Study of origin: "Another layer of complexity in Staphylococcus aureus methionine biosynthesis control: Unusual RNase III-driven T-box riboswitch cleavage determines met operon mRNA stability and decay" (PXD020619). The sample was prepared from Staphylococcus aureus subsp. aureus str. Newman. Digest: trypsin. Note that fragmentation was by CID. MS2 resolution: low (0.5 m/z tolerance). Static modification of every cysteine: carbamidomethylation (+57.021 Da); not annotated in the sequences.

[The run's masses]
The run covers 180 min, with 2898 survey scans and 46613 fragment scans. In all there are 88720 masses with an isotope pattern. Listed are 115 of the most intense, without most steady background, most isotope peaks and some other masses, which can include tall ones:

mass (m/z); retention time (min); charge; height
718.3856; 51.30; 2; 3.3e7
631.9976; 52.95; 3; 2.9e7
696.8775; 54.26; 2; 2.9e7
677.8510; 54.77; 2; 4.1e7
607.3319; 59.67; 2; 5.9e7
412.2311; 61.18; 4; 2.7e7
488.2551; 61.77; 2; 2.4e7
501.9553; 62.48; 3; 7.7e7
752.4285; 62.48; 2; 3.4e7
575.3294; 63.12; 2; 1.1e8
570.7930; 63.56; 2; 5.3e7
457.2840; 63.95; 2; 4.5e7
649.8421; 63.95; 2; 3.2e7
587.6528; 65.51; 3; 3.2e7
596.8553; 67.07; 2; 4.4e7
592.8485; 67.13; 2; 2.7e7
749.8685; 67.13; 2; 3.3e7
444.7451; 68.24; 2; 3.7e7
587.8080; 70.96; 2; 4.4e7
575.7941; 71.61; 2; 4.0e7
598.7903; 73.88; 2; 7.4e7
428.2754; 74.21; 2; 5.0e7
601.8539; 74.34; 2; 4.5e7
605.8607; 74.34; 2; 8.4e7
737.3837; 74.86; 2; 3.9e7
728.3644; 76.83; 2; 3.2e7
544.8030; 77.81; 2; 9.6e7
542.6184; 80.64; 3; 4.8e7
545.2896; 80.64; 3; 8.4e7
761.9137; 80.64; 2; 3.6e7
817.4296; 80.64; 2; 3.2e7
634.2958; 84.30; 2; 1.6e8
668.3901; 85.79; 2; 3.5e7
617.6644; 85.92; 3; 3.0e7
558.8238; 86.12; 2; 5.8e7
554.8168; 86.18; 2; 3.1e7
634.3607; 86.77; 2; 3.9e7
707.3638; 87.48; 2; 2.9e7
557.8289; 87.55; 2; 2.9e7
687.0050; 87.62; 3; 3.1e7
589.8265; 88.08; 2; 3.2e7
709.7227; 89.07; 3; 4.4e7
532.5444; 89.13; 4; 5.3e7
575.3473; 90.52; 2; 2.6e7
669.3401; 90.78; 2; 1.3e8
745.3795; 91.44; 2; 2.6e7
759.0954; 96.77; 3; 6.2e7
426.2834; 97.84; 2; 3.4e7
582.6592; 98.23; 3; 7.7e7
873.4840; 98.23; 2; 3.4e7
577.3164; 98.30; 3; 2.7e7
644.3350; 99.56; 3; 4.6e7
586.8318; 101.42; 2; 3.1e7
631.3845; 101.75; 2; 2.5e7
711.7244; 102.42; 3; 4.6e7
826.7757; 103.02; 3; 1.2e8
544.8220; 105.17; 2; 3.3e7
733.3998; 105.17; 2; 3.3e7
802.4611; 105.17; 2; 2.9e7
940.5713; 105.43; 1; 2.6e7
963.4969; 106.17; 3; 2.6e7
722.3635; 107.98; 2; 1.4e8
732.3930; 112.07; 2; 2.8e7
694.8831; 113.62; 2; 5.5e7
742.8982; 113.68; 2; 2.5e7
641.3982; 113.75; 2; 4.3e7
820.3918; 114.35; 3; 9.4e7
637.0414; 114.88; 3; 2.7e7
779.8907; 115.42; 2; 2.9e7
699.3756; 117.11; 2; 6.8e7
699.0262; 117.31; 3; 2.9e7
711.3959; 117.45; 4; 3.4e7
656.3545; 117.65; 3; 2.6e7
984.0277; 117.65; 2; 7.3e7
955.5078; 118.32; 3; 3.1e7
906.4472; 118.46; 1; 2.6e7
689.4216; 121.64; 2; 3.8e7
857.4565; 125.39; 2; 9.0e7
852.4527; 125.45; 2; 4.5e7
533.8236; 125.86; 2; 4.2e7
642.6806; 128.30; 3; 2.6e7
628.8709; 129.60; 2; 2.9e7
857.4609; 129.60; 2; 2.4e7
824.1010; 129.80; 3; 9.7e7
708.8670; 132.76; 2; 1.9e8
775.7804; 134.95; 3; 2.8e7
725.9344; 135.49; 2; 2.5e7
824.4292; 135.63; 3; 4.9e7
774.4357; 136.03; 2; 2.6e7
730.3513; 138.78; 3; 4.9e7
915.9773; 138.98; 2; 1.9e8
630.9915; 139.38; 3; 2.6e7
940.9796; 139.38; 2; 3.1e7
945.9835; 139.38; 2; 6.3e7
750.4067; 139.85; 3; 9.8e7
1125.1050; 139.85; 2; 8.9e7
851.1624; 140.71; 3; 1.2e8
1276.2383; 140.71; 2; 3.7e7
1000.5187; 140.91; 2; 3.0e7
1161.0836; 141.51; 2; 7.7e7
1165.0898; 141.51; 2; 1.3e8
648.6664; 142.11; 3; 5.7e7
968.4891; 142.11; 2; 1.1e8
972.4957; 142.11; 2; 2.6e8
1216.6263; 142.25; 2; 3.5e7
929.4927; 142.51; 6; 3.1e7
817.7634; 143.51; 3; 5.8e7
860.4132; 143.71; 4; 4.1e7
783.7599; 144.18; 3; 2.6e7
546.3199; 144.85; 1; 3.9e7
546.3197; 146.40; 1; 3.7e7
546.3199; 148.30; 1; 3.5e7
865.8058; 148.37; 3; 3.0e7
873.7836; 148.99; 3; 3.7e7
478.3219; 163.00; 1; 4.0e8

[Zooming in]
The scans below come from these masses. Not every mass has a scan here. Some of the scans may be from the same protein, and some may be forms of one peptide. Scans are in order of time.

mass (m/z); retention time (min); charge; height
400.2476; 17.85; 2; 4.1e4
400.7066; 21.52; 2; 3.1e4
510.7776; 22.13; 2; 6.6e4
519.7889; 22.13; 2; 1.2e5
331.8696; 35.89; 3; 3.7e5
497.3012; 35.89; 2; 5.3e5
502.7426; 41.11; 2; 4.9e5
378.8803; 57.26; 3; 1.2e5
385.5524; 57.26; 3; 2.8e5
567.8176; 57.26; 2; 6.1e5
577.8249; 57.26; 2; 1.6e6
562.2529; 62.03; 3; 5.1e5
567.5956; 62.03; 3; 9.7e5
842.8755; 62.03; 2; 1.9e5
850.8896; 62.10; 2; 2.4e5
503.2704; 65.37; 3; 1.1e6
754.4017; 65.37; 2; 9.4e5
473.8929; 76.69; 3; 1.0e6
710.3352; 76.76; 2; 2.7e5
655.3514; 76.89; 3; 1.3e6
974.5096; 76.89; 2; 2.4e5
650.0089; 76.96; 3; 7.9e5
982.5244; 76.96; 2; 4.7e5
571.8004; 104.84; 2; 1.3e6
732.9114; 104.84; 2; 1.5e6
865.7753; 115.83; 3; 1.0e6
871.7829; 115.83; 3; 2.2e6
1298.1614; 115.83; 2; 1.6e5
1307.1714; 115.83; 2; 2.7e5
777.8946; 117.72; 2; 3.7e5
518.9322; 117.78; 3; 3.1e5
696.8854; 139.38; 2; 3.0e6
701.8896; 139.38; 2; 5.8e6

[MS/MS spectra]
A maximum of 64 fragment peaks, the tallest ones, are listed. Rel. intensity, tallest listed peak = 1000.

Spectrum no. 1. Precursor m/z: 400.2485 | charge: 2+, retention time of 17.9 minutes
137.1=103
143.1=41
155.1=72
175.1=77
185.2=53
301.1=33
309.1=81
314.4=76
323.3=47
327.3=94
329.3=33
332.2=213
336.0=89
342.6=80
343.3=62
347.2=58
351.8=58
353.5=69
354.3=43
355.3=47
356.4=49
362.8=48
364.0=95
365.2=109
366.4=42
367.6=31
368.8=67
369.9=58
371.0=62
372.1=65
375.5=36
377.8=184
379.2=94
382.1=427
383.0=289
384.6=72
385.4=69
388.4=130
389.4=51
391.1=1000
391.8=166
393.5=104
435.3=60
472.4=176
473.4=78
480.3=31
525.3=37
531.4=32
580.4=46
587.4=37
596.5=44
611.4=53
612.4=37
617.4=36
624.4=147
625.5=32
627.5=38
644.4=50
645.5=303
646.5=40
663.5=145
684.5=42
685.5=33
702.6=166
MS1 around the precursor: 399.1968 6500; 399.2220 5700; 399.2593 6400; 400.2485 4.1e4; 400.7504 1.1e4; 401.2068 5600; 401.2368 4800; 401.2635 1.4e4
Annotated peaks: y3 +PLK[Label:13C(6)15N(2)] 365.2 | y4 +R[Label:13C(6)15N(4)] 531.4 | y5 +N 645.5 | y6 +G 702.6 | b4 435.3 | b2-H2O or y1-H2O 137.1 | parent-H2O(2+) 391.1 | y5 iso1 646.5
Best hit: PGNR[Label:13C(6)15N(4)]PLK[Label:13C(6)15N(2)] (confidence 99%)
Protein: DNA-directed RNA polymerase subunit beta' (rpoC, P60284)

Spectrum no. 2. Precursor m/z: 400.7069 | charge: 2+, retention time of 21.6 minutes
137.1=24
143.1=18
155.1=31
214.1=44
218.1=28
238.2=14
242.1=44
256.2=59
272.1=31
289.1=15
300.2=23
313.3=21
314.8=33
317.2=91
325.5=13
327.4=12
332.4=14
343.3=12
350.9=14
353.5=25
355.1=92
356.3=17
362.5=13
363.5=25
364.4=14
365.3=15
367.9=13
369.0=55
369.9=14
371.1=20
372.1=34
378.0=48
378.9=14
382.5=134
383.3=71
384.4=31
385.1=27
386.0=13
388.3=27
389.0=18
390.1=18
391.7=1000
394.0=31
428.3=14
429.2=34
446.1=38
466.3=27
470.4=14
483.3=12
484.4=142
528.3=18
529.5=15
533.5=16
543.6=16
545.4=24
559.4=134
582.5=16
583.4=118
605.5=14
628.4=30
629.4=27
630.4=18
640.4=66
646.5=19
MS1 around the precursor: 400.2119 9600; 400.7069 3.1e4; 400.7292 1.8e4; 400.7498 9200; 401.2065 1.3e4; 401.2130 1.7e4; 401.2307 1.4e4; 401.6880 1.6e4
Annotated peaks: y1 +K[Label:13C(6)15N(2)] 155.1 | y2 +T 256.2 | y3 +V 355.1 | y4 +E 484.4 | y5 +V 583.4 | y6 +G 640.4 | b2 +CG 218.1 | b3 +V 317.2 | b4 +E 446.1 | b5 +V 545.4 | y1-H2O 137.1 | y4-H2O 466.3 | b6-H2O 628.4 | parent-H2O(2+) 391.7 | y3 iso1 356.3
Best hit: CGVEVTK[Label:13C(6)15N(2)] (confidence 99%)
Protein: DNA-directed RNA polymerase subunit beta' (rpoC, P60284)

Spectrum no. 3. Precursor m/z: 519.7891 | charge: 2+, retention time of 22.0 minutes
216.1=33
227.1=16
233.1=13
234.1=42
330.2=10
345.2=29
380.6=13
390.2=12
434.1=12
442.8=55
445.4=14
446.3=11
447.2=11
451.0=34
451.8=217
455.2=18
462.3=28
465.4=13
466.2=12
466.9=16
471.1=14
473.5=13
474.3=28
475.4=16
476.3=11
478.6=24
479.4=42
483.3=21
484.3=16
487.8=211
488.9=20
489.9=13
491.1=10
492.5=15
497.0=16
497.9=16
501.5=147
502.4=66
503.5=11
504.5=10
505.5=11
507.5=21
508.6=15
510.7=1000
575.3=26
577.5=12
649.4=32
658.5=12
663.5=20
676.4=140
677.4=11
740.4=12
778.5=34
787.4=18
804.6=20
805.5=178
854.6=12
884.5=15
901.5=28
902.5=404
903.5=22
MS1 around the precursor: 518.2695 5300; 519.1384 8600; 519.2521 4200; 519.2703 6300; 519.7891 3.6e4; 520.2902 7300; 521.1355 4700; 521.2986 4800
Annotated peaks: y3 +NYR[Label:13C(6)15N(4)] 462.3 | y4 +I 575.3 | y5 +T 676.4 | y6 +E 805.5 | y7 +P 902.5 | y7(2+) 451.8 | b2 +K[Label:13C(6)15N(2)]P 234.1 | y7-H2O(2+) 442.8 | b2-H2O 216.1 | b3-H2O 345.2 | parent-H2O(2+) 510.7 | y5 iso1 677.4 | y7 iso1 903.5
Best hit: K[Label:13C(6)15N(2)]PETINYR[Label:13C(6)15N(4)] (confidence 99%)
Protein: DNA-directed RNA polymerase subunit beta' (rpoC, P60284)

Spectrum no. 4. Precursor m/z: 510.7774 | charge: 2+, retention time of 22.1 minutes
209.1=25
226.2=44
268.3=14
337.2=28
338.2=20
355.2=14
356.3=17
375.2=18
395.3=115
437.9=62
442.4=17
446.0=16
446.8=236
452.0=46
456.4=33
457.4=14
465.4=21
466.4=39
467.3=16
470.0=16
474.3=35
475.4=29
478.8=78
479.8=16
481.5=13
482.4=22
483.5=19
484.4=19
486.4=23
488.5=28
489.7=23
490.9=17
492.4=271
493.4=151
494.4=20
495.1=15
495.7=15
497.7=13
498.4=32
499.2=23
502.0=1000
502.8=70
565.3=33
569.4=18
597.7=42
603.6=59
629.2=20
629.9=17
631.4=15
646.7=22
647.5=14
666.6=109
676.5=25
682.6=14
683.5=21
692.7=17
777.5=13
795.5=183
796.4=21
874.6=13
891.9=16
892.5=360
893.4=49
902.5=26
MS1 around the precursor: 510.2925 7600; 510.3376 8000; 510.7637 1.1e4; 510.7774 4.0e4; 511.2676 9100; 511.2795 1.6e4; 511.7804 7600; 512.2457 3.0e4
Annotated peaks: y4 565.3 | y5 +T 666.6 | y6 +E 795.5 | y7 +P 892.5 | y7(2+) 446.8 | b2 +KP 226.2 | b6 683.5 | b2-NH3 209.1 | b3-H2O 337.2 | parent-H2O(2+) 502.0 | y6 iso1 796.4 | y7 iso1 893.4
Best hit: KPETINYR (confidence 99%)
Protein: DNA-directed RNA polymerase subunit beta' (rpoC, P60284)

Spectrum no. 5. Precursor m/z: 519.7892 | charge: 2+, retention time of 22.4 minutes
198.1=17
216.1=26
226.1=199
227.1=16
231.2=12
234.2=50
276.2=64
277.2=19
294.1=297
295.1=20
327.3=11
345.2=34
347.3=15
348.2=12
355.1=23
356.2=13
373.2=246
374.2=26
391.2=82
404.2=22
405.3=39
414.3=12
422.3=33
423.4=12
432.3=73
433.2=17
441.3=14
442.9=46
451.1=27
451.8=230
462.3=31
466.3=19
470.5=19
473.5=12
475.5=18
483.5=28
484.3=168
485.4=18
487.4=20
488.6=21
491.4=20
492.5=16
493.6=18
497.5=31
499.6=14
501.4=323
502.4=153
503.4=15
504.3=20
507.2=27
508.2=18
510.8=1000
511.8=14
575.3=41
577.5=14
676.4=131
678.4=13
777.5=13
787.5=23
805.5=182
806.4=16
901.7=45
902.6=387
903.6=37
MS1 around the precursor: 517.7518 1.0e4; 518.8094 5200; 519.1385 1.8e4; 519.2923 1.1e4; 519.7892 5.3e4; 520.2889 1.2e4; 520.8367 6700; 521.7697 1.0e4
The same precursor as scan 3 and at about the same time. The peaks in common include scan 3's b2, y3, y4, y5, y6, y7 and y7(2+).
Annotated peaks: y3 +NYR[Label:13C(6)15N(4)] 462.3 | y4 +I 575.3 | y5 +T 676.4 | y6 +E 805.5 | y7 +P 902.6 | y7(2+) 451.8 | b2 +K[Label:13C(6)15N(2)]P 234.2 | y6-H2O 787.5 | b2-H2O 216.1 | b3-H2O 345.2 | parent-H2O(2+) 510.8 | y6 iso1 806.4 | y7 iso1 903.6
Best hit: K[Label:13C(6)15N(2)]PETINYR[Label:13C(6)15N(4)] (confidence 99%)
Protein: DNA-directed RNA polymerase subunit beta' (rpoC, P60284)

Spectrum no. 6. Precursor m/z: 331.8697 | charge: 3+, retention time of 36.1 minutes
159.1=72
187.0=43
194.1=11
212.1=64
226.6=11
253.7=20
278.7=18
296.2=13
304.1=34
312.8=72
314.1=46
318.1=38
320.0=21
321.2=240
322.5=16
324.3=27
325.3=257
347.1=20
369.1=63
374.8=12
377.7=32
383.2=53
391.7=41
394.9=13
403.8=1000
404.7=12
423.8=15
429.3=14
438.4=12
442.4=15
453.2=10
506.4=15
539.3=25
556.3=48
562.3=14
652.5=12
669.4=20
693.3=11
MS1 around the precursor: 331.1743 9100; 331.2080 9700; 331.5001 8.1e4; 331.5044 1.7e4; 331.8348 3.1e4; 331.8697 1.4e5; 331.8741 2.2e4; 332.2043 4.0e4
Annotated peaks: y2 +GK[Label:13C(6)15N(2)] 212.1 | y3 +L 325.3 | b2 +FR[Label:13C(6)15N(4)] 314.1 | b4 +QN 556.3 | b5 +L 669.4 | b6(2+) +L 391.7 | b4-NH3 539.3
Best hit: FR[Label:13C(6)15N(4)]QNLLGK[Label:13C(6)15N(2)] (confidence 99%)
Protein: DNA-directed RNA polymerase subunit beta' (rpoC, P60284)

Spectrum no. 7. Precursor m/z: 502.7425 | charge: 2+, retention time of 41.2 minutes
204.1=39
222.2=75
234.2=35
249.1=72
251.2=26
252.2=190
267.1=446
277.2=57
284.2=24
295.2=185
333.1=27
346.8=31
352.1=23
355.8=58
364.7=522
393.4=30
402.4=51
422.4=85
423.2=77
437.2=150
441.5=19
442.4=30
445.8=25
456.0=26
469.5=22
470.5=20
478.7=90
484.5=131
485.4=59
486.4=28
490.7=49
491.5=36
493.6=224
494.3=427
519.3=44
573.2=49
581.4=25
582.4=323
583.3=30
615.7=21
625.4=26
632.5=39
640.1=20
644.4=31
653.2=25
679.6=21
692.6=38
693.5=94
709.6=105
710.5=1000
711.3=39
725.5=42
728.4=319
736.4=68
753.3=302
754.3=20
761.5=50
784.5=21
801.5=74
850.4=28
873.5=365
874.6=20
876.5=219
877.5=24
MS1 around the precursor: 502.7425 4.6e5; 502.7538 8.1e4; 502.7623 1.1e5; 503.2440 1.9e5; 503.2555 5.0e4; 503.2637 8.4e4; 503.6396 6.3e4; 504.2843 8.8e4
Annotated peaks: y2 +PK[Label:13C(6)15N(2)] 252.2 | y4 +GL 422.4 | y5 +C 582.4 | y6 +Q 710.5 | y7 +Y 873.5 | y7(2+) 437.2 | b2 +MY 295.2 | b4 +QC 583.3 | b6 +GL 753.3 | b7 +P 850.4 | y2-H2O 234.2 | y6-NH3 693.5 | b2-H2O 277.2 | b6-NH3 736.4 | a2 267.1 | parent-H2O(2+) 493.6 | y6 iso1 711.3 | b6 iso1 754.3 | y7 iso1 874.6
Best hit: MYQCGLPK[Label:13C(6)15N(2)] (confidence 99%)
Protein: DNA-directed RNA polymerase subunit beta' (rpoC, P60284)

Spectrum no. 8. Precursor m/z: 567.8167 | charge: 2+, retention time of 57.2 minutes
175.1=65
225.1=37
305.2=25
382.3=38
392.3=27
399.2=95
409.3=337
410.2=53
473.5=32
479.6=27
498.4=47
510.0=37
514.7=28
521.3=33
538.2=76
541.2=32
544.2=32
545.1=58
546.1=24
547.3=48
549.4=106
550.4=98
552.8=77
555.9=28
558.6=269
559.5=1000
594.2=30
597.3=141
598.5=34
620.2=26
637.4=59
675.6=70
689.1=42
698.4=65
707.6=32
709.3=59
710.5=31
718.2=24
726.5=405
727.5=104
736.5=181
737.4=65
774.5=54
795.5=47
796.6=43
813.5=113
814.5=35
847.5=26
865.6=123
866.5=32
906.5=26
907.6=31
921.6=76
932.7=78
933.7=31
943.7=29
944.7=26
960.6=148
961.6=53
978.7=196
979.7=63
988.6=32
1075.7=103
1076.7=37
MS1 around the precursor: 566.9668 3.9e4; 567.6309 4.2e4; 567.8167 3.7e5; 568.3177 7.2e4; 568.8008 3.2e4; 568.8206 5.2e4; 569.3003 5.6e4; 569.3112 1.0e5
Annotated peaks: y1 +R 175.1 | y3 +SF 409.3 | y5 +VE 637.4 | y6 +V 736.5 | y7 +E 865.6 | y8 +L 978.7 | b3 +RLE 399.2 | b4 +V 498.4 | b5 +V 597.3 | b6 +E 726.5 | b7 +S 813.5 | b8 +F 960.6 | y2-NH3 305.2 | y3-NH3 392.3 | y4-NH3 521.3 | y7-H2O 847.5 | b3-NH3 382.3 | b7-H2O 795.5 | a6 698.4 | parent-H2O(2+) 558.6 | y3 iso1 410.2 | b5 iso1 598.5 | b6 iso1 727.5 | y6 iso1 737.4 | b7 iso1 814.5 | y7 iso1 866.5 | y8 iso1 979.7
Best hit: RLEVVESFR (confidence 99%)
Protein: DNA-directed RNA polymerase subunit beta' (rpoC, P60284)

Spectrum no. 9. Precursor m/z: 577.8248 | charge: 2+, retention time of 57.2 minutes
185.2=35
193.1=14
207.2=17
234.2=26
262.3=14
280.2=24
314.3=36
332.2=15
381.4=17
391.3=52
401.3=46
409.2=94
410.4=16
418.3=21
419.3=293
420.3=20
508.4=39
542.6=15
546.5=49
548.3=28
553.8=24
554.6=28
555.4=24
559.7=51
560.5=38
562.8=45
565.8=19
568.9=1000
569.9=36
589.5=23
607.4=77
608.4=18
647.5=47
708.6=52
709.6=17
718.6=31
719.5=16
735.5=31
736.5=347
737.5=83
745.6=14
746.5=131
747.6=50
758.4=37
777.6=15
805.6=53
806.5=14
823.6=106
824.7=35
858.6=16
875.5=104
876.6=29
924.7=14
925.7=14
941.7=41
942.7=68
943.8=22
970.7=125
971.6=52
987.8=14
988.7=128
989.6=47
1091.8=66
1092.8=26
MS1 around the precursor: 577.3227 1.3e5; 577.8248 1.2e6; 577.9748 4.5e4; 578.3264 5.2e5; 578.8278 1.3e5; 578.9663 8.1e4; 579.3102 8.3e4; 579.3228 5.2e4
Annotated peaks: y1 +R[Label:13C(6)15N(4)] 185.2 | y3 +SF 419.3 | y4 +E 548.3 | y5 +V 647.5 | y6 +V 746.5 | y7 +E 875.5 | y8 +L 988.7 | b2 +R[Label:13C(6)15N(4)]L 280.2 | b3 +E 409.2 | b4 +V 508.4 | b5 +V 607.4 | b6 +E 736.5 | b7 +S 823.6 | b8 +F 970.7 | y2-H2O 314.3 | y3-H2O 401.3 | b2-H2O 262.3 | b3-H2O 391.3 | b5-H2O 589.5 | b6-H2O 718.6 | b7-H2O 805.6 | a3 381.4 | a6 708.6 | a8 942.7 | parent-H2O(2+) 568.9 | b3 iso1 410.4 | y3 iso1 420.3 | b5 iso1 608.4 | b6 iso1 737.5 | y6 iso1 747.6 | b7 iso1 824.7 | y7 iso1 876.6 | y8 iso1 989.6
Best hit: R[Label:13C(6)15N(4)]LEVVESFR[Label:13C(6)15N(4)] (confidence 99%)
Protein: DNA-directed RNA polymerase subunit beta' (rpoC, P60284)

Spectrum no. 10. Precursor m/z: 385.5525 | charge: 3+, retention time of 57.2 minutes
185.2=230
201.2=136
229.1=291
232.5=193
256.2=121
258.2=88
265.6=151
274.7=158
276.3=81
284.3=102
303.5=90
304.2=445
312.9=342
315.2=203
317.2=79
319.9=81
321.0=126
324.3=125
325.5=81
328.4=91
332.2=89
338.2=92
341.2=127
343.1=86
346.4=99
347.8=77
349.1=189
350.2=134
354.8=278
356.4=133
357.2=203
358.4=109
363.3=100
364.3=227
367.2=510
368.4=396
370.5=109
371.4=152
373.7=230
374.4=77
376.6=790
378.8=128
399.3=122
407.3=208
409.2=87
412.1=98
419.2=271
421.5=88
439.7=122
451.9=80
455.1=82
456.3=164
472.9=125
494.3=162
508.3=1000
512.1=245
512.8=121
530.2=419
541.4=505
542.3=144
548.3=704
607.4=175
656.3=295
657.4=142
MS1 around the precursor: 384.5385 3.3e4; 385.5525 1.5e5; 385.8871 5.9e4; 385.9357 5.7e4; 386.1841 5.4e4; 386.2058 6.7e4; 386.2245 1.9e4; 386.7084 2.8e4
The same neutral mass as scan 9, in a different charge state and at about the same time. Recurring here: scan 9's b3, b4, b5, y1, y3 and y4.
Annotated peaks: y1 +R[Label:13C(6)15N(4)] 185.2 | y2 +F 332.2 | y3 +S 419.2 | y4 +E 548.3 | y4(2+) 274.7 | y5(2+) +V 324.3 | b3 +R[Label:13C(6)15N(4)]LE 409.2 | b4 +V 508.3 | b5 +V 607.4 | b5(2+) 304.2 | y2-NH3 or y5-H2O(2+) 315.2
Best hit: R[Label:13C(6)15N(4)]LEVVESFR[Label:13C(6)15N(4)] (confidence 99%)
Protein: DNA-directed RNA polymerase subunit beta' (rpoC, P60284)

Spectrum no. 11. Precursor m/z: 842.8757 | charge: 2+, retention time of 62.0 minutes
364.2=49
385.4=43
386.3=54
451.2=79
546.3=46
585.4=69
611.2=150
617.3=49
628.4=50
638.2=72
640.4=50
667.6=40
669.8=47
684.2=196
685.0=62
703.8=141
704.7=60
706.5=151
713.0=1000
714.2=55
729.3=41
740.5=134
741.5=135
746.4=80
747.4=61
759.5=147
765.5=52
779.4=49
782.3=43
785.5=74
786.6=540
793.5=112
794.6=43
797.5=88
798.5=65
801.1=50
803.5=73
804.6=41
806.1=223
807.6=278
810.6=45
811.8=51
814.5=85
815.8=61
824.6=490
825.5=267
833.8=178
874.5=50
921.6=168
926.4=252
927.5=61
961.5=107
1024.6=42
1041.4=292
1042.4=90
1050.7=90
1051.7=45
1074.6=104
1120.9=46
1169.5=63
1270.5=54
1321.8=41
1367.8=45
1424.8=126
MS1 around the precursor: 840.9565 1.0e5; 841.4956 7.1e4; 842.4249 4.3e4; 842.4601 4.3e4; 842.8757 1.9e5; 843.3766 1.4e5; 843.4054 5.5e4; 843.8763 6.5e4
Annotated peaks: y3 +CGK 364.2 | y4 +S 451.2 | y5 +C 611.2 | y6 +E 740.5 | y7 +W 926.4 | y8 +D 1041.4 | y9 +K 1169.5 | y9(2+) 585.4 | y10 +T 1270.5 | y11 +P 1367.8 | y11(2+) 684.2 | y12 +G 1424.8 | y12(2+) 713.0 | y13(2+) +F 786.6 | b7 759.5 | b9 +WE 1074.6 | b11 +CS 1321.8 | y12-H2O(2+) 703.8 | b7-H2O or b12(2+) 741.5 | parent-H2O(2+) 833.8 | y8 iso1 1042.4
Best hit: IFGPTKDWECSCGK (confidence 99%)
Protein: DNA-directed RNA polymerase subunit beta' (rpoC, P60284)

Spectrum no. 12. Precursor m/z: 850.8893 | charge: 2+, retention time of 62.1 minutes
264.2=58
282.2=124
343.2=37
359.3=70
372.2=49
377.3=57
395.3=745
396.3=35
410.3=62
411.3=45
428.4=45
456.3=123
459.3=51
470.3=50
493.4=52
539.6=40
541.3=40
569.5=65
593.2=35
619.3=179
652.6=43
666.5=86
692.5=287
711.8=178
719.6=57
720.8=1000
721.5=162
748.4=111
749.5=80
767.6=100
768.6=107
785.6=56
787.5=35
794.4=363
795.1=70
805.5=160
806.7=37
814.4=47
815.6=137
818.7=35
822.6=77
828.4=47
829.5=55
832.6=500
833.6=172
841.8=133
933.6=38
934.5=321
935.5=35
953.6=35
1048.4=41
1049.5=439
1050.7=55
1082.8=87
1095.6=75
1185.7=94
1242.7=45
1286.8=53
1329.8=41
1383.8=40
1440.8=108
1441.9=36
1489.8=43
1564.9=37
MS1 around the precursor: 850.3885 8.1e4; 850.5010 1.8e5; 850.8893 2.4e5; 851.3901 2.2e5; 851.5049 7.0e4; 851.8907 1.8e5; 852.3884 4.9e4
Relative to scan 11, this peptide measures about 16.03 Da heavier. Shifted by that mass, divided by the ion's charge: that scan's y9 to 1185.7, y10 to 1286.8, y11 to 1383.8, y11(2+) to 692.5, y12 to 1440.8.
Annotated peaks: y3 +CGK[Label:13C(6)15N(2)] 372.2 | y4 +S 459.3 | y5 +C 619.3 | y6 +E 748.4 | y7 +W 934.5 | y8 +D 1049.5 | y9 +K[Label:13C(6)15N(2)] 1185.7 | y10 +T 1286.8 | y11 +P 1383.8 | y11(2+) 692.5 | y12 +G 1440.8 | y12(2+) 720.8 | y13(2+) +F 794.4 | b6 652.6 | b7 +D 767.6 | b8 +W 953.6 | b9 +E 1082.8 | b10 +C 1242.7 | b11 +S 1329.8 | b12 +C 1489.8 | y7 iso1 935.5 | y12 iso1 1441.9
Best hit: IFGPTK[Label:13C(6)15N(2)]DWECSCGK[Label:13C(6)15N(2)] (confidence 99%)
Protein: DNA-directed RNA polymerase subunit beta' (rpoC, P60284)

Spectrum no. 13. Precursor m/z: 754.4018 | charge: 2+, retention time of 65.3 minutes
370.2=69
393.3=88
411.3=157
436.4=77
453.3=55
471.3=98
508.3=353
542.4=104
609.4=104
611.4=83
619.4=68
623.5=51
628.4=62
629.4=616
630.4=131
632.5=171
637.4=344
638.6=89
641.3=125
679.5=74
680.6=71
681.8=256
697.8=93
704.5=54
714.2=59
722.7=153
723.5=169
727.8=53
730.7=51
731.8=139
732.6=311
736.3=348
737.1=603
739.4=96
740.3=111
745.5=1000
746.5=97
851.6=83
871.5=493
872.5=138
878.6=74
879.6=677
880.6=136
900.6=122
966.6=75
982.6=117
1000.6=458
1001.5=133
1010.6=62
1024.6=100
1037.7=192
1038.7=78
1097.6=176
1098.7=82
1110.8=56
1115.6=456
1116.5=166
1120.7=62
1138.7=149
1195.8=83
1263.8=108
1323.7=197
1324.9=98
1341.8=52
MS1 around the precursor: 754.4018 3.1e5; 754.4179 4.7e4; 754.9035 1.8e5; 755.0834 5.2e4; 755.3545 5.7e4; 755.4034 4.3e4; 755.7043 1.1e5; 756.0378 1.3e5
Annotated peaks: y3 +GQR[Label:13C(6)15N(4)] 370.2 | y4 +T 471.3 | y5 +A 542.4 | y6 +S 629.4 | y8 +LE 871.5 | y8(2+) 436.4 | y9 +E 1000.6 | y10 +D 1115.6 | y11(2+) +R[Label:13C(6)15N(4)] 641.3 | b3 +LLR[Label:13C(6)15N(4)] 393.3 | b4 +D 508.3 | b5 +E 637.4 | b7 +LE 879.6 | b8 +S 966.6 | b9 +A 1037.7 | b10 +T 1138.7 | b11 +G 1195.8 | b12 +Q 1323.7 | y4-H2O 453.3 | y6-H2O 611.4 | y10-H2O 1097.6 | y11-H2O(2+) 632.5 | b5-H2O 619.4 | b10-H2O 1120.7 | a5 609.4 | parent-H2O(2+) 745.5 | y6 iso1 630.4 | b5 iso1 638.6 | y8 iso1 872.5 | b7 iso1 880.6 | y9 iso1 1001.5 | b9 iso1 1038.7 | y10-H2O iso1 1098.7 | y10 iso1 1116.5 | b12 iso1 1324.9
Best hit: LLR[Label:13C(6)15N(4)]DELESATGQR[Label:13C(6)15N(4)] (confidence 99%)
Protein: DNA-directed RNA polymerase subunit beta' (rpoC, P60284)

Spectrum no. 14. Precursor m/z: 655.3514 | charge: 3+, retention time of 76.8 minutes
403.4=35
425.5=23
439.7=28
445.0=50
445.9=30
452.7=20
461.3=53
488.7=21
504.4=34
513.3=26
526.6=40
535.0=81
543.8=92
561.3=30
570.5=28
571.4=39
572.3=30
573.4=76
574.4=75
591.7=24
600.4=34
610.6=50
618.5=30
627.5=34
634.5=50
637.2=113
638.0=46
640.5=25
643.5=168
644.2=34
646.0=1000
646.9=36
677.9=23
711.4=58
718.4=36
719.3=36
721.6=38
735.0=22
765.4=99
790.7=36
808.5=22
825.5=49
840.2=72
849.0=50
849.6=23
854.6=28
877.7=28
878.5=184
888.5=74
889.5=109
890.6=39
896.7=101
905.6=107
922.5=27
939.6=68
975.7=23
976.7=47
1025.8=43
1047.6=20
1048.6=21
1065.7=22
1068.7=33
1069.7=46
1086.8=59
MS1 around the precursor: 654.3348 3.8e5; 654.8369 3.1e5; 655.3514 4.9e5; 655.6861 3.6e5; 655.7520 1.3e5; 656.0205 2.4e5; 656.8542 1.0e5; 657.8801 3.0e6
Annotated peaks: y6 711.4 | y7 +N 825.5 | y8 +N 939.6 | y9(2+) +F 543.8 | y10(2+) +I 600.4 | b6 637.2 | b8 +GA 765.4 | b9 +I 878.5 | b10(2+) +F 513.3 | b13(2+) +NNT 677.9 | y8-NH3 922.5 | y9-H2O(2+) 535.0 | b17-H2O(2+) 896.7 | b17(2+) or y17-H2O(2+) 905.6
Best hit: K[Label:13C(6)15N(2)]DAVNTGAIFNNTNEVLK[Label:13C(6)15N(2)] (confidence 99%)
Protein: DNA-directed RNA polymerase subunit beta' (rpoC, P60284)

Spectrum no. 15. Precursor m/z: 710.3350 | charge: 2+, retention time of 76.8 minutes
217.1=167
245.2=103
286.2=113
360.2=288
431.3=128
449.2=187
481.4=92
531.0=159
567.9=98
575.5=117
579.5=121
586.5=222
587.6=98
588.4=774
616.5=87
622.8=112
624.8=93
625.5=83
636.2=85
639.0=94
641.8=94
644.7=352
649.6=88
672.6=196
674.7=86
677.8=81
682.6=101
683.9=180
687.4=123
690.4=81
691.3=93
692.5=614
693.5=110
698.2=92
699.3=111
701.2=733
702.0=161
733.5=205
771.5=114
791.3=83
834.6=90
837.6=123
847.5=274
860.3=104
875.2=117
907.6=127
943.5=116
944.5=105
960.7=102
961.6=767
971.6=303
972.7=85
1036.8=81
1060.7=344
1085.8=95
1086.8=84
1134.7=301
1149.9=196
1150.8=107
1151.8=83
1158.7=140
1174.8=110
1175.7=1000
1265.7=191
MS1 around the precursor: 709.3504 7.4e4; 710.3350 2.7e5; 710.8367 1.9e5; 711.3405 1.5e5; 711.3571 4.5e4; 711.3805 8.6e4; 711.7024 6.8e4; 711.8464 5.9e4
Annotated peaks: y2 +MK[Label:13C(6)15N(2)] 286.2 | y3 +Y 449.2 | y4 +H 586.5 | y5 +F 733.5 | y6 +N 847.5 | y7 +N 961.6 | y7(2+) 481.4 | y8 +V 1060.7 | y8(2+) 531.0 | y9 +D 1175.7 | y9(2+) 588.4 | y10(2+) +I 644.7 | b2 +MI 245.2 | b3 +D 360.2 | b6 +VNN 687.4 | b7 +F 834.6 | b8 +H 971.6 | b9 +Y 1134.7 | b10 +M 1265.7 | a4 or y3-H2O 431.3 | a8 or y7-H2O 943.5 | parent-H2O(2+) 701.2 | y4 iso1 587.6 | b8 iso1 972.7
Best hit: MIDVNNFHYMK[Label:13C(6)15N(2)] (confidence 99%)
Protein: DNA-directed RNA polymerase subunit beta' (rpoC, P60284)

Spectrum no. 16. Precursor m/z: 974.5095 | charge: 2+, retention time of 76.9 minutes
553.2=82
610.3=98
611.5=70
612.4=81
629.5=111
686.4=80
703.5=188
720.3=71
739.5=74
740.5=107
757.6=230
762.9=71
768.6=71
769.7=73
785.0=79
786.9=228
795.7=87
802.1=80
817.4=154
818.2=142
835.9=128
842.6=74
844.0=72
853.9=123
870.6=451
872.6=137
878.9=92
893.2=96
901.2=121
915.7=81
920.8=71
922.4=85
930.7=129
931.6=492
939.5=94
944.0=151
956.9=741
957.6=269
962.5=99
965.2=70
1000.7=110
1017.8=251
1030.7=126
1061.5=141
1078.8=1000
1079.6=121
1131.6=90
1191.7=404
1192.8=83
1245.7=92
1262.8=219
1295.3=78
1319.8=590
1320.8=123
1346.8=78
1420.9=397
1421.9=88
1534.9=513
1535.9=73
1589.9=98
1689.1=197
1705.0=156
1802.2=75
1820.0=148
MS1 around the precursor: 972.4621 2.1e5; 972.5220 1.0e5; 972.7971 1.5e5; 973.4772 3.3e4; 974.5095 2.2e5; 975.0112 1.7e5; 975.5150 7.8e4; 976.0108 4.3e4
Annotated peaks: y6 703.5 | y8 +NN 931.6 | y9 +F 1078.8 | y10 +I 1191.7 | y11 +A 1262.8 | y12 +G 1319.8 | y13 +T 1420.9 | y14 +N 1534.9 | y16 +AV 1705.0 | y17 +D 1820.0 | b6 629.5 | b7 +G 686.4 | b8 +A 757.6 | b9 +I 870.6 | b10 +F 1017.8 | b11 +N 1131.6 | b12 +N 1245.7 | b13 +T 1346.8 | b15 +NE 1589.9 | b15(2+) 795.7 | b16 +V 1689.1 | y9-NH3 1061.5 | y16-H2O(2+) 844.0 | b6-NH3 612.4 | b8-H2O 739.5 | b8-NH3 740.5 | b10-NH3 1000.7 | a9 842.6 | y7 or y15(2+) 817.4 | y9 iso1 1079.6 | y10 iso1 1192.8 | y12 iso1 1320.8 | y13 iso1 1421.9 | y14 iso1 1535.9
Best hit: KDAVNTGAIFNNTNEVLK (confidence 99%)
Protein: DNA-directed RNA polymerase subunit beta' (rpoC, P60284)

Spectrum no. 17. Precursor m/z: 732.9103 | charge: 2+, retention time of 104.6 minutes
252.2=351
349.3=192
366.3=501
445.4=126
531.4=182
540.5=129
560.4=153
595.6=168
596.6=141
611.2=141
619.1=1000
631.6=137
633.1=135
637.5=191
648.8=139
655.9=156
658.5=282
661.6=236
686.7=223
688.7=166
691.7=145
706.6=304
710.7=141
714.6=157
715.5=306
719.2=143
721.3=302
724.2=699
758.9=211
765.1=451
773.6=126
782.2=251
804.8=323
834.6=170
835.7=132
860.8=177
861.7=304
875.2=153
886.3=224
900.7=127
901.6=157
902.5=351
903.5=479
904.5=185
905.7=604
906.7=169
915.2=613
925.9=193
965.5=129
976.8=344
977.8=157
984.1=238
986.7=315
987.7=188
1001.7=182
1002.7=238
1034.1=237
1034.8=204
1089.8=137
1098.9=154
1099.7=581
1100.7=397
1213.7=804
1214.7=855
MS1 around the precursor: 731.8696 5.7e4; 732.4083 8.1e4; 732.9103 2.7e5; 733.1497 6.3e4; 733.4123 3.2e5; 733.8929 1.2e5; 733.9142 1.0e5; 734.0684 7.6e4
Annotated peaks: y2 +PK[Label:13C(6)15N(2)] 252.2 | y3 +N 366.3 | y6 +NIL 706.6 | y7 +Q 834.6 | y8 +A 905.7 | y9 +A 976.8 | y10 +L 1089.8 | y11(2+) +M 611.2 | b5 560.4 | b6 +A 631.6 | b9 +QNI 986.7 | b10 +L 1099.7 | b11 +N 1213.7 | y3-NH3 349.3 | parent-H2O(2+) 724.2 | y8 iso1 906.7 | y9 iso1 977.8 | b9 iso1 987.7 | b10 iso1 1100.7
Best hit: MLMLAAQNILNPK[Label:13C(6)15N(2)] (confidence 99%)
Protein: DNA-directed RNA polymerase subunit beta' (rpoC, P60284)

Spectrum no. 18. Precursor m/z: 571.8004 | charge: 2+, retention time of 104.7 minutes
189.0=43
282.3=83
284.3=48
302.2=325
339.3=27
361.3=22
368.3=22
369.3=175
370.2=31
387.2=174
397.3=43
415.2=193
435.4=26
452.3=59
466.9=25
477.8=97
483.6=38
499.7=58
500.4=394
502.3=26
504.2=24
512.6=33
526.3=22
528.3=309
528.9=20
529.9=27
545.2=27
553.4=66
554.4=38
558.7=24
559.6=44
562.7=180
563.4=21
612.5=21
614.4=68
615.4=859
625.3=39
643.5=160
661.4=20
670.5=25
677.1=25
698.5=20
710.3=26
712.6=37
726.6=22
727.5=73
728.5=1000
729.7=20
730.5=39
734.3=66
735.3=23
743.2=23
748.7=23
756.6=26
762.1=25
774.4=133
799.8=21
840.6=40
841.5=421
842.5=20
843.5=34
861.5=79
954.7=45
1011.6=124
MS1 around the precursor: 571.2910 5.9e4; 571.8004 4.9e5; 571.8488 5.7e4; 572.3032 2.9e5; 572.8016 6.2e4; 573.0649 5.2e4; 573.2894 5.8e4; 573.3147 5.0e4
Annotated peaks: y2 +PR[Label:13C(6)15N(4)] 282.3 | y3 +S 369.3 | y4 +M 500.4 | y5 +D 615.4 | y6 +L 728.5 | y7 +L 841.5 | y8 +L 954.7 | y8(2+) 477.8 | y9 +G 1011.6 | b3 +MGL 302.2 | b4 +L 415.2 | b5 +L 528.3 | b6 +D 643.5 | b7 +M 774.4 | b8 +S 861.5 | b3-H2O 284.3 | b4-H2O 397.3 | b6-H2O 625.3 | b8-H2O 843.5 | a4 387.2 | parent-H2O(2+) 562.7 | y3 iso1 370.2 | y7 iso1 842.5
Best hit: MGLLLDMSPR[Label:13C(6)15N(4)] (confidence 99%)
Protein: DNA-directed RNA polymerase subunit beta' (rpoC, P60284)

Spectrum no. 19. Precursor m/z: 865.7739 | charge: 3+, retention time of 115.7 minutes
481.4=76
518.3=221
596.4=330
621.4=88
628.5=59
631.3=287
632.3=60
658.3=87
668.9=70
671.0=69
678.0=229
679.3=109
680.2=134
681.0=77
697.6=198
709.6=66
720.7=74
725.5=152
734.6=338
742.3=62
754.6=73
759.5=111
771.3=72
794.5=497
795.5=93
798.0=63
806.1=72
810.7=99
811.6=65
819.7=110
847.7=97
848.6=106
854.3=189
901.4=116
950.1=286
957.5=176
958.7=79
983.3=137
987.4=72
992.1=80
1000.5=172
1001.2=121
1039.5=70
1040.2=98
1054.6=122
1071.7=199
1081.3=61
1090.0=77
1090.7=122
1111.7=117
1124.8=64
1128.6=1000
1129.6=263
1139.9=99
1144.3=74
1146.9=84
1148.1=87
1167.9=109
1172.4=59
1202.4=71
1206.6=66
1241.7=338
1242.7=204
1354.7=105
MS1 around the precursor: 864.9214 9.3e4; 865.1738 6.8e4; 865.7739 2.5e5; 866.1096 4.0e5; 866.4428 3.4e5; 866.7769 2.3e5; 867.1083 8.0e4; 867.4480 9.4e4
Annotated peaks: y4 518.3 | y5 +L 631.3 | y7 +YY 957.5 | y8 +N 1071.7 | y9 +G 1128.6 | y10 +L 1241.7 | y10(2+) 621.4 | y11(2+) +V 671.0 | y16(2+) 950.1 | y17(2+) +T 1000.5 | y20(2+) +PVV 1148.1 | b6 596.4 | b7 +T 697.6 | b12(2+) 628.5 | b13 +V 1354.7 | b13(2+) 678.0 | b14(2+) +L 734.6 | b18(2+) 983.3 | b19(2+) +L 1039.5 | b20(2+) +T 1090.0 | b21(2+) +L 1146.9 | y8-NH3 1054.6 | b7-H2O 679.3 | b13-H2O(2+) 668.9 | b14-H2O(2+) 725.5 | b20-H2O(2+) 1081.3 | y6 or b8 794.5 | y15(2+) or b17(2+) 901.4 | y5 iso1 632.3 | y7 iso1 958.7 | y9 iso1 1129.6 | y10 iso1 1242.7
Best hit: DGKPVVTPSQDMVLGNYYLTLER (confidence 99%)
Protein: DNA-directed RNA polymerase subunit beta' (rpoC, P60284)

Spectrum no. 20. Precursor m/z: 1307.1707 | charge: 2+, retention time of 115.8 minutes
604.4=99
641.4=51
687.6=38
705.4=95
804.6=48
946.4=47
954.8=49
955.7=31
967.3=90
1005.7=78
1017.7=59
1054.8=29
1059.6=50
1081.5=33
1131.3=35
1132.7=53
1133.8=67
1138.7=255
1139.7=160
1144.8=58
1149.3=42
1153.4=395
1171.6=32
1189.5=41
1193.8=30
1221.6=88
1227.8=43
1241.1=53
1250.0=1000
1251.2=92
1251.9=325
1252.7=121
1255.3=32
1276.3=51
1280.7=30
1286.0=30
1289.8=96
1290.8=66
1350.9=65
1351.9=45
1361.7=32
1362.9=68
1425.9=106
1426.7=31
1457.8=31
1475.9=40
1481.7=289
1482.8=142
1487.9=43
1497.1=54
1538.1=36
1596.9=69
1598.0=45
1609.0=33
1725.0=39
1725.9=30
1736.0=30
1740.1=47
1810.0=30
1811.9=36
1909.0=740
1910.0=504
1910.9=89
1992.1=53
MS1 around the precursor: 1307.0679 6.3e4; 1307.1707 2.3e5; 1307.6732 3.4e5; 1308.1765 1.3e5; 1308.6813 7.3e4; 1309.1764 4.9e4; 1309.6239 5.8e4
Annotated peaks: y5 641.4 | y6 +Y 804.6 | y7 +Y 967.3 | y8 +N 1081.5 | y9 +G 1138.7 | y10 +L 1251.9 | y11 +V 1350.9 | y12 +M 1481.7 | y13 +D 1596.9 | y14 +Q 1725.0 | y15 +S 1811.9 | y16 +P 1909.0 | y17(2+) +T 1005.7 | y20(2+) +PVV 1153.4 | y21(2+) +K[Label:13C(6)15N(2)] 1221.6 | y22(2+) +G 1250.0 | b6 604.4 | b7 +T 705.4 | b10 +PSQ 1017.7 | b11 +D 1132.7 | b13 +MV 1362.9 | b14 +L 1475.9 | b17 +GNY 1810.0 | y17-H2O 1992.1 | b7-H2O 687.6 | b14-H2O 1457.8 | y9 iso1 1139.7 | y10 iso1 1252.7 | y11 iso1 1351.9 | y12 iso1 1482.8 | y13 iso1 1598.0 | y14 iso1 1725.9 | y16 iso1 1910.0
Best hit: DGK[Label:13C(6)15N(2)]PVVTPSQDMVLGNYYLTLER[Label:13C(6)15N(4)] (confidence 99%)
Protein: DNA-directed RNA polymerase subunit beta' (rpoC, P60284)

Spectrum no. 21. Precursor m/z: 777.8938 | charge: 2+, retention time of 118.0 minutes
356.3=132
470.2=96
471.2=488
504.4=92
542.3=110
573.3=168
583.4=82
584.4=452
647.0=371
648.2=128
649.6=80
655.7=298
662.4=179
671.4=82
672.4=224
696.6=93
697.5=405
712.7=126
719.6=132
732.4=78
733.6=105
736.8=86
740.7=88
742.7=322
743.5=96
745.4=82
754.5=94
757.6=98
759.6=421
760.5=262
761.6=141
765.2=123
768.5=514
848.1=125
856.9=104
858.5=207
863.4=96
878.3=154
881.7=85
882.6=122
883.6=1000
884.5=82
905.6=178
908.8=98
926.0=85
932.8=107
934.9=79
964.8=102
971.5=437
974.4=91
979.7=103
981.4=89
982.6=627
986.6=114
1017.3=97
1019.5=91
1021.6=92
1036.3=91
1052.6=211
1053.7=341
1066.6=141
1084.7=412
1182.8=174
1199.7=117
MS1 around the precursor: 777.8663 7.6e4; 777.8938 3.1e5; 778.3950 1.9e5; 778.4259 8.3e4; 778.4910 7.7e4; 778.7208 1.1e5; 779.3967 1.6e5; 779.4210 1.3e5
Annotated peaks: y4 471.2 | y5 +I 584.4 | y6 +L 697.5 | y7 +A 768.5 | y8 +D 883.6 | y9 +V 982.6 | y10 +A 1053.7 | b5 573.3 | b6 +V 672.4 | b8 +DA 858.5 | b9 +L 971.5 | b10 +I 1084.7 | b11 +D 1199.7 | b10-H2O 1066.6 | y3 or b3-NH3 356.3 | y8 iso1 884.5
Best hit: MLQEAVDALIDNGR[Label:13C(6)15N(4)] (confidence 99%)
Protein: DNA-directed RNA polymerase subunit beta' (rpoC, P60284)

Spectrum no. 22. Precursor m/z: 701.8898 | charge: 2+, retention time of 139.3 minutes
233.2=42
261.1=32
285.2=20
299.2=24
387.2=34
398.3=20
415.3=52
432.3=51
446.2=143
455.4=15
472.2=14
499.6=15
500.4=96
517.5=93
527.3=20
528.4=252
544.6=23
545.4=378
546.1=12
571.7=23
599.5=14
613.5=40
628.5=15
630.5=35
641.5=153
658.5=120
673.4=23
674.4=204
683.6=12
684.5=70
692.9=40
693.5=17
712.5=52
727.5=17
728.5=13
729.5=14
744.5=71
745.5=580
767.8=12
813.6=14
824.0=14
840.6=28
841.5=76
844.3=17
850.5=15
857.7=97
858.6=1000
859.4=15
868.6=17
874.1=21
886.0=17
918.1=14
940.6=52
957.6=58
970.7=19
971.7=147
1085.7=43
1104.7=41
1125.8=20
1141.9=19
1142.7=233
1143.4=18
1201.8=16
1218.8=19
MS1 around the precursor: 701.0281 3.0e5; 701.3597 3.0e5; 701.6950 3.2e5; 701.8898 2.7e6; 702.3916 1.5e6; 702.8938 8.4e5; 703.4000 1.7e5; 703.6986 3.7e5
Annotated peaks: y2 +NR[Label:13C(6)15N(4)] 299.2 | y3 +F 446.2 | y5 +EV 674.4 | y6 +A 745.5 | y7 +I 858.6 | y8 +I 971.7 | y9 +N 1085.7 | y10 +G 1142.7 | b2 +FL 261.1 | b4 +GN 432.3 | b6 +II 658.5 | b7 +A 729.5 | b9 +EV 957.6 | b10 +F 1104.7 | b11 +N 1218.8 | y10-NH3 1125.8 | b4-NH3 415.3 | b6-NH3 641.5 | b7-NH3 712.5 | b9-NH3 940.6 | a2 233.2 | a5 517.5 | a6 630.5 | b5-NH3 or y4-NH3 528.4 | y4 or b5 545.4 | y7 iso1 859.4
Best hit: FLGNIIAEVFNR[Label:13C(6)15N(4)] (confidence 99%)
Protein: DNA-directed RNA polymerase subunit beta' (rpoC, P60284)

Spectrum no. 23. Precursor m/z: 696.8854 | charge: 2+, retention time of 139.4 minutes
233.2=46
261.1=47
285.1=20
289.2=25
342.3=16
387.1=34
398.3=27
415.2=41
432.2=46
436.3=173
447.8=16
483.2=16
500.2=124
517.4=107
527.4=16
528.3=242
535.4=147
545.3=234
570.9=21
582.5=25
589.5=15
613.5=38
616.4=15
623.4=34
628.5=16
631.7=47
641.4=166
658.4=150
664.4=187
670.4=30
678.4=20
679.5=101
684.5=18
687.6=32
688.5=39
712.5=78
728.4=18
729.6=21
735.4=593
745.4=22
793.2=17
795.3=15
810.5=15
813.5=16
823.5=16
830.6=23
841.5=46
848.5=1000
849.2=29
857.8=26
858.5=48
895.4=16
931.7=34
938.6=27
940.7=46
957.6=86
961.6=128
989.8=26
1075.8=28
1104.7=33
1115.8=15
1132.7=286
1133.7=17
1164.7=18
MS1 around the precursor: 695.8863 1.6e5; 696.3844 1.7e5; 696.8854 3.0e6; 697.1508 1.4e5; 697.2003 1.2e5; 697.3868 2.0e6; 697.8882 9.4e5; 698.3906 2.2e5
Compared with scan 22, this peptide measures about 10.01 Da lighter. Recurring here: scan 22's b2, b4, b6, b7, b9 and b10. Moved by the same mass: that scan's y2 to 289.2, y3 to 436.3, y5 to 664.4, y6 to 735.4, y7 to 848.5.
Annotated peaks: y2 +NR 289.2 | y3 +F 436.3 | y4 +V 535.4 | y5 +E 664.4 | y6 +A 735.4 | y7 +I 848.5 | y8 +I 961.6 | y10 +GN 1132.7 | y11(2+) +L 623.4 | b2 +FL 261.1 | b4 +GN 432.2 | b5 +I 545.3 | b6 +I 658.4 | b7 +A 729.6 | b8 +E 858.5 | b9 +V 957.6 | b10 +F 1104.7 | b4-NH3 415.2 | b5-NH3 528.3 | b6-NH3 641.4 | b7-NH3 712.5 | b8-NH3 841.5 | a2 233.2 | a5 517.4 | y10 iso1 1133.7
Best hit: FLGNIIAEVFNR (confidence 99%)
Protein: DNA-directed RNA polymerase subunit beta' (rpoC, P60284)

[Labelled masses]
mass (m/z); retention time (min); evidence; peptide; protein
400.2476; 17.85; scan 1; PGNR[Label:13C(6)15N(4)]PLK[Label:13C(6)15N(2)]; rpoC
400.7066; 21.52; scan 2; CGVEVTK[Label:13C(6)15N(2)]; rpoC
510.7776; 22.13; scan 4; KPETINYR; rpoC
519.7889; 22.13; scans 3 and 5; K[Label:13C(6)15N(2)]PETINYR[Label:13C(6)15N(4)]; rpoC
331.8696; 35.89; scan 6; FR[Label:13C(6)15N(4)]QNLLGK[Label:13C(6)15N(2)]; rpoC
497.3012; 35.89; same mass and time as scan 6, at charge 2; FR[Label:13C(6)15N(4)]QNLLGK[Label:13C(6)15N(2)]; rpoC
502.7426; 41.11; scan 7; MYQCGLPK[Label:13C(6)15N(2)]; rpoC
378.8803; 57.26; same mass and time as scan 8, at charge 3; RLEVVESFR; rpoC
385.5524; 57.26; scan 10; R[Label:13C(6)15N(4)]LEVVESFR[Label:13C(6)15N(4)]; rpoC
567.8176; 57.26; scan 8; RLEVVESFR; rpoC
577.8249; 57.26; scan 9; R[Label:13C(6)15N(4)]LEVVESFR[Label:13C(6)15N(4)]; rpoC
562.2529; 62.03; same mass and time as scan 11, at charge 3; IFGPTKDWECSCGK; rpoC
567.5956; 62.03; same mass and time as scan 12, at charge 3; IFGPTK[Label:13C(6)15N(2)]DWECSCGK[Label:13C(6)15N(2)]; rpoC
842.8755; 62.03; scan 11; IFGPTKDWECSCGK; rpoC
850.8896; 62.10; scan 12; IFGPTK[Label:13C(6)15N(2)]DWECSCGK[Label:13C(6)15N(2)]; rpoC
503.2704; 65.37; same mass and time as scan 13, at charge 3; LLR[Label:13C(6)15N(4)]DELESATGQR[Label:13C(6)15N(4)]; rpoC
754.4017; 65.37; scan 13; LLR[Label:13C(6)15N(4)]DELESATGQR[Label:13C(6)15N(4)]; rpoC
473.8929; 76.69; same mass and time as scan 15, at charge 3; MIDVNNFHYMK[Label:13C(6)15N(2)]; rpoC
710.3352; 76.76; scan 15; MIDVNNFHYMK[Label:13C(6)15N(2)]; rpoC
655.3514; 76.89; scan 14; K[Label:13C(6)15N(2)]DAVNTGAIFNNTNEVLK[Label:13C(6)15N(2)]; rpoC
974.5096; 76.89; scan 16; KDAVNTGAIFNNTNEVLK; rpoC
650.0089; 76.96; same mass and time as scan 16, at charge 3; KDAVNTGAIFNNTNEVLK; rpoC
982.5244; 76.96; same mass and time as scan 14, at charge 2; K[Label:13C(6)15N(2)]DAVNTGAIFNNTNEVLK[Label:13C(6)15N(2)]; rpoC
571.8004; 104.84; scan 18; MGLLLDMSPR[Label:13C(6)15N(4)]; rpoC
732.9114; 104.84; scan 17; MLMLAAQNILNPK[Label:13C(6)15N(2)]; rpoC
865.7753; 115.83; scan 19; DGKPVVTPSQDMVLGNYYLTLER; rpoC
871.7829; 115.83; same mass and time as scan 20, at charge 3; DGK[Label:13C(6)15N(2)]PVVTPSQDMVLGNYYLTLER[Label:13C(6)15N(4)]; rpoC
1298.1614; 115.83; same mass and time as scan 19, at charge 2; DGKPVVTPSQDMVLGNYYLTLER; rpoC
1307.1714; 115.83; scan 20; DGK[Label:13C(6)15N(2)]PVVTPSQDMVLGNYYLTLER[Label:13C(6)15N(4)]; rpoC
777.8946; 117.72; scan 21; MLQEAVDALIDNGR[Label:13C(6)15N(4)]; rpoC
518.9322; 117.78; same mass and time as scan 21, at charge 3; MLQEAVDALIDNGR[Label:13C(6)15N(4)]; rpoC
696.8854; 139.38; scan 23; FLGNIIAEVFNR; rpoC
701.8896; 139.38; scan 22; FLGNIIAEVFNR[Label:13C(6)15N(4)]; rpoC

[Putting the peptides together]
- Scans 1, 2, 3, 4, 5, 6, 7, 8, 9, 10, 11, 12, 13, 14, 15, 16, 17, 18, 19, 20, 21, 22 and 23: 15 peptides of DNA-directed RNA polymerase subunit beta' (rpoC, P60284). These scans cover residues 1-11, 30-37, 51-64, 78-84, 114-123, 190-202, 209-217, 287-300, 308-314, 327-334, 352-359, 471-524 and 623-634 of its 1207 residues.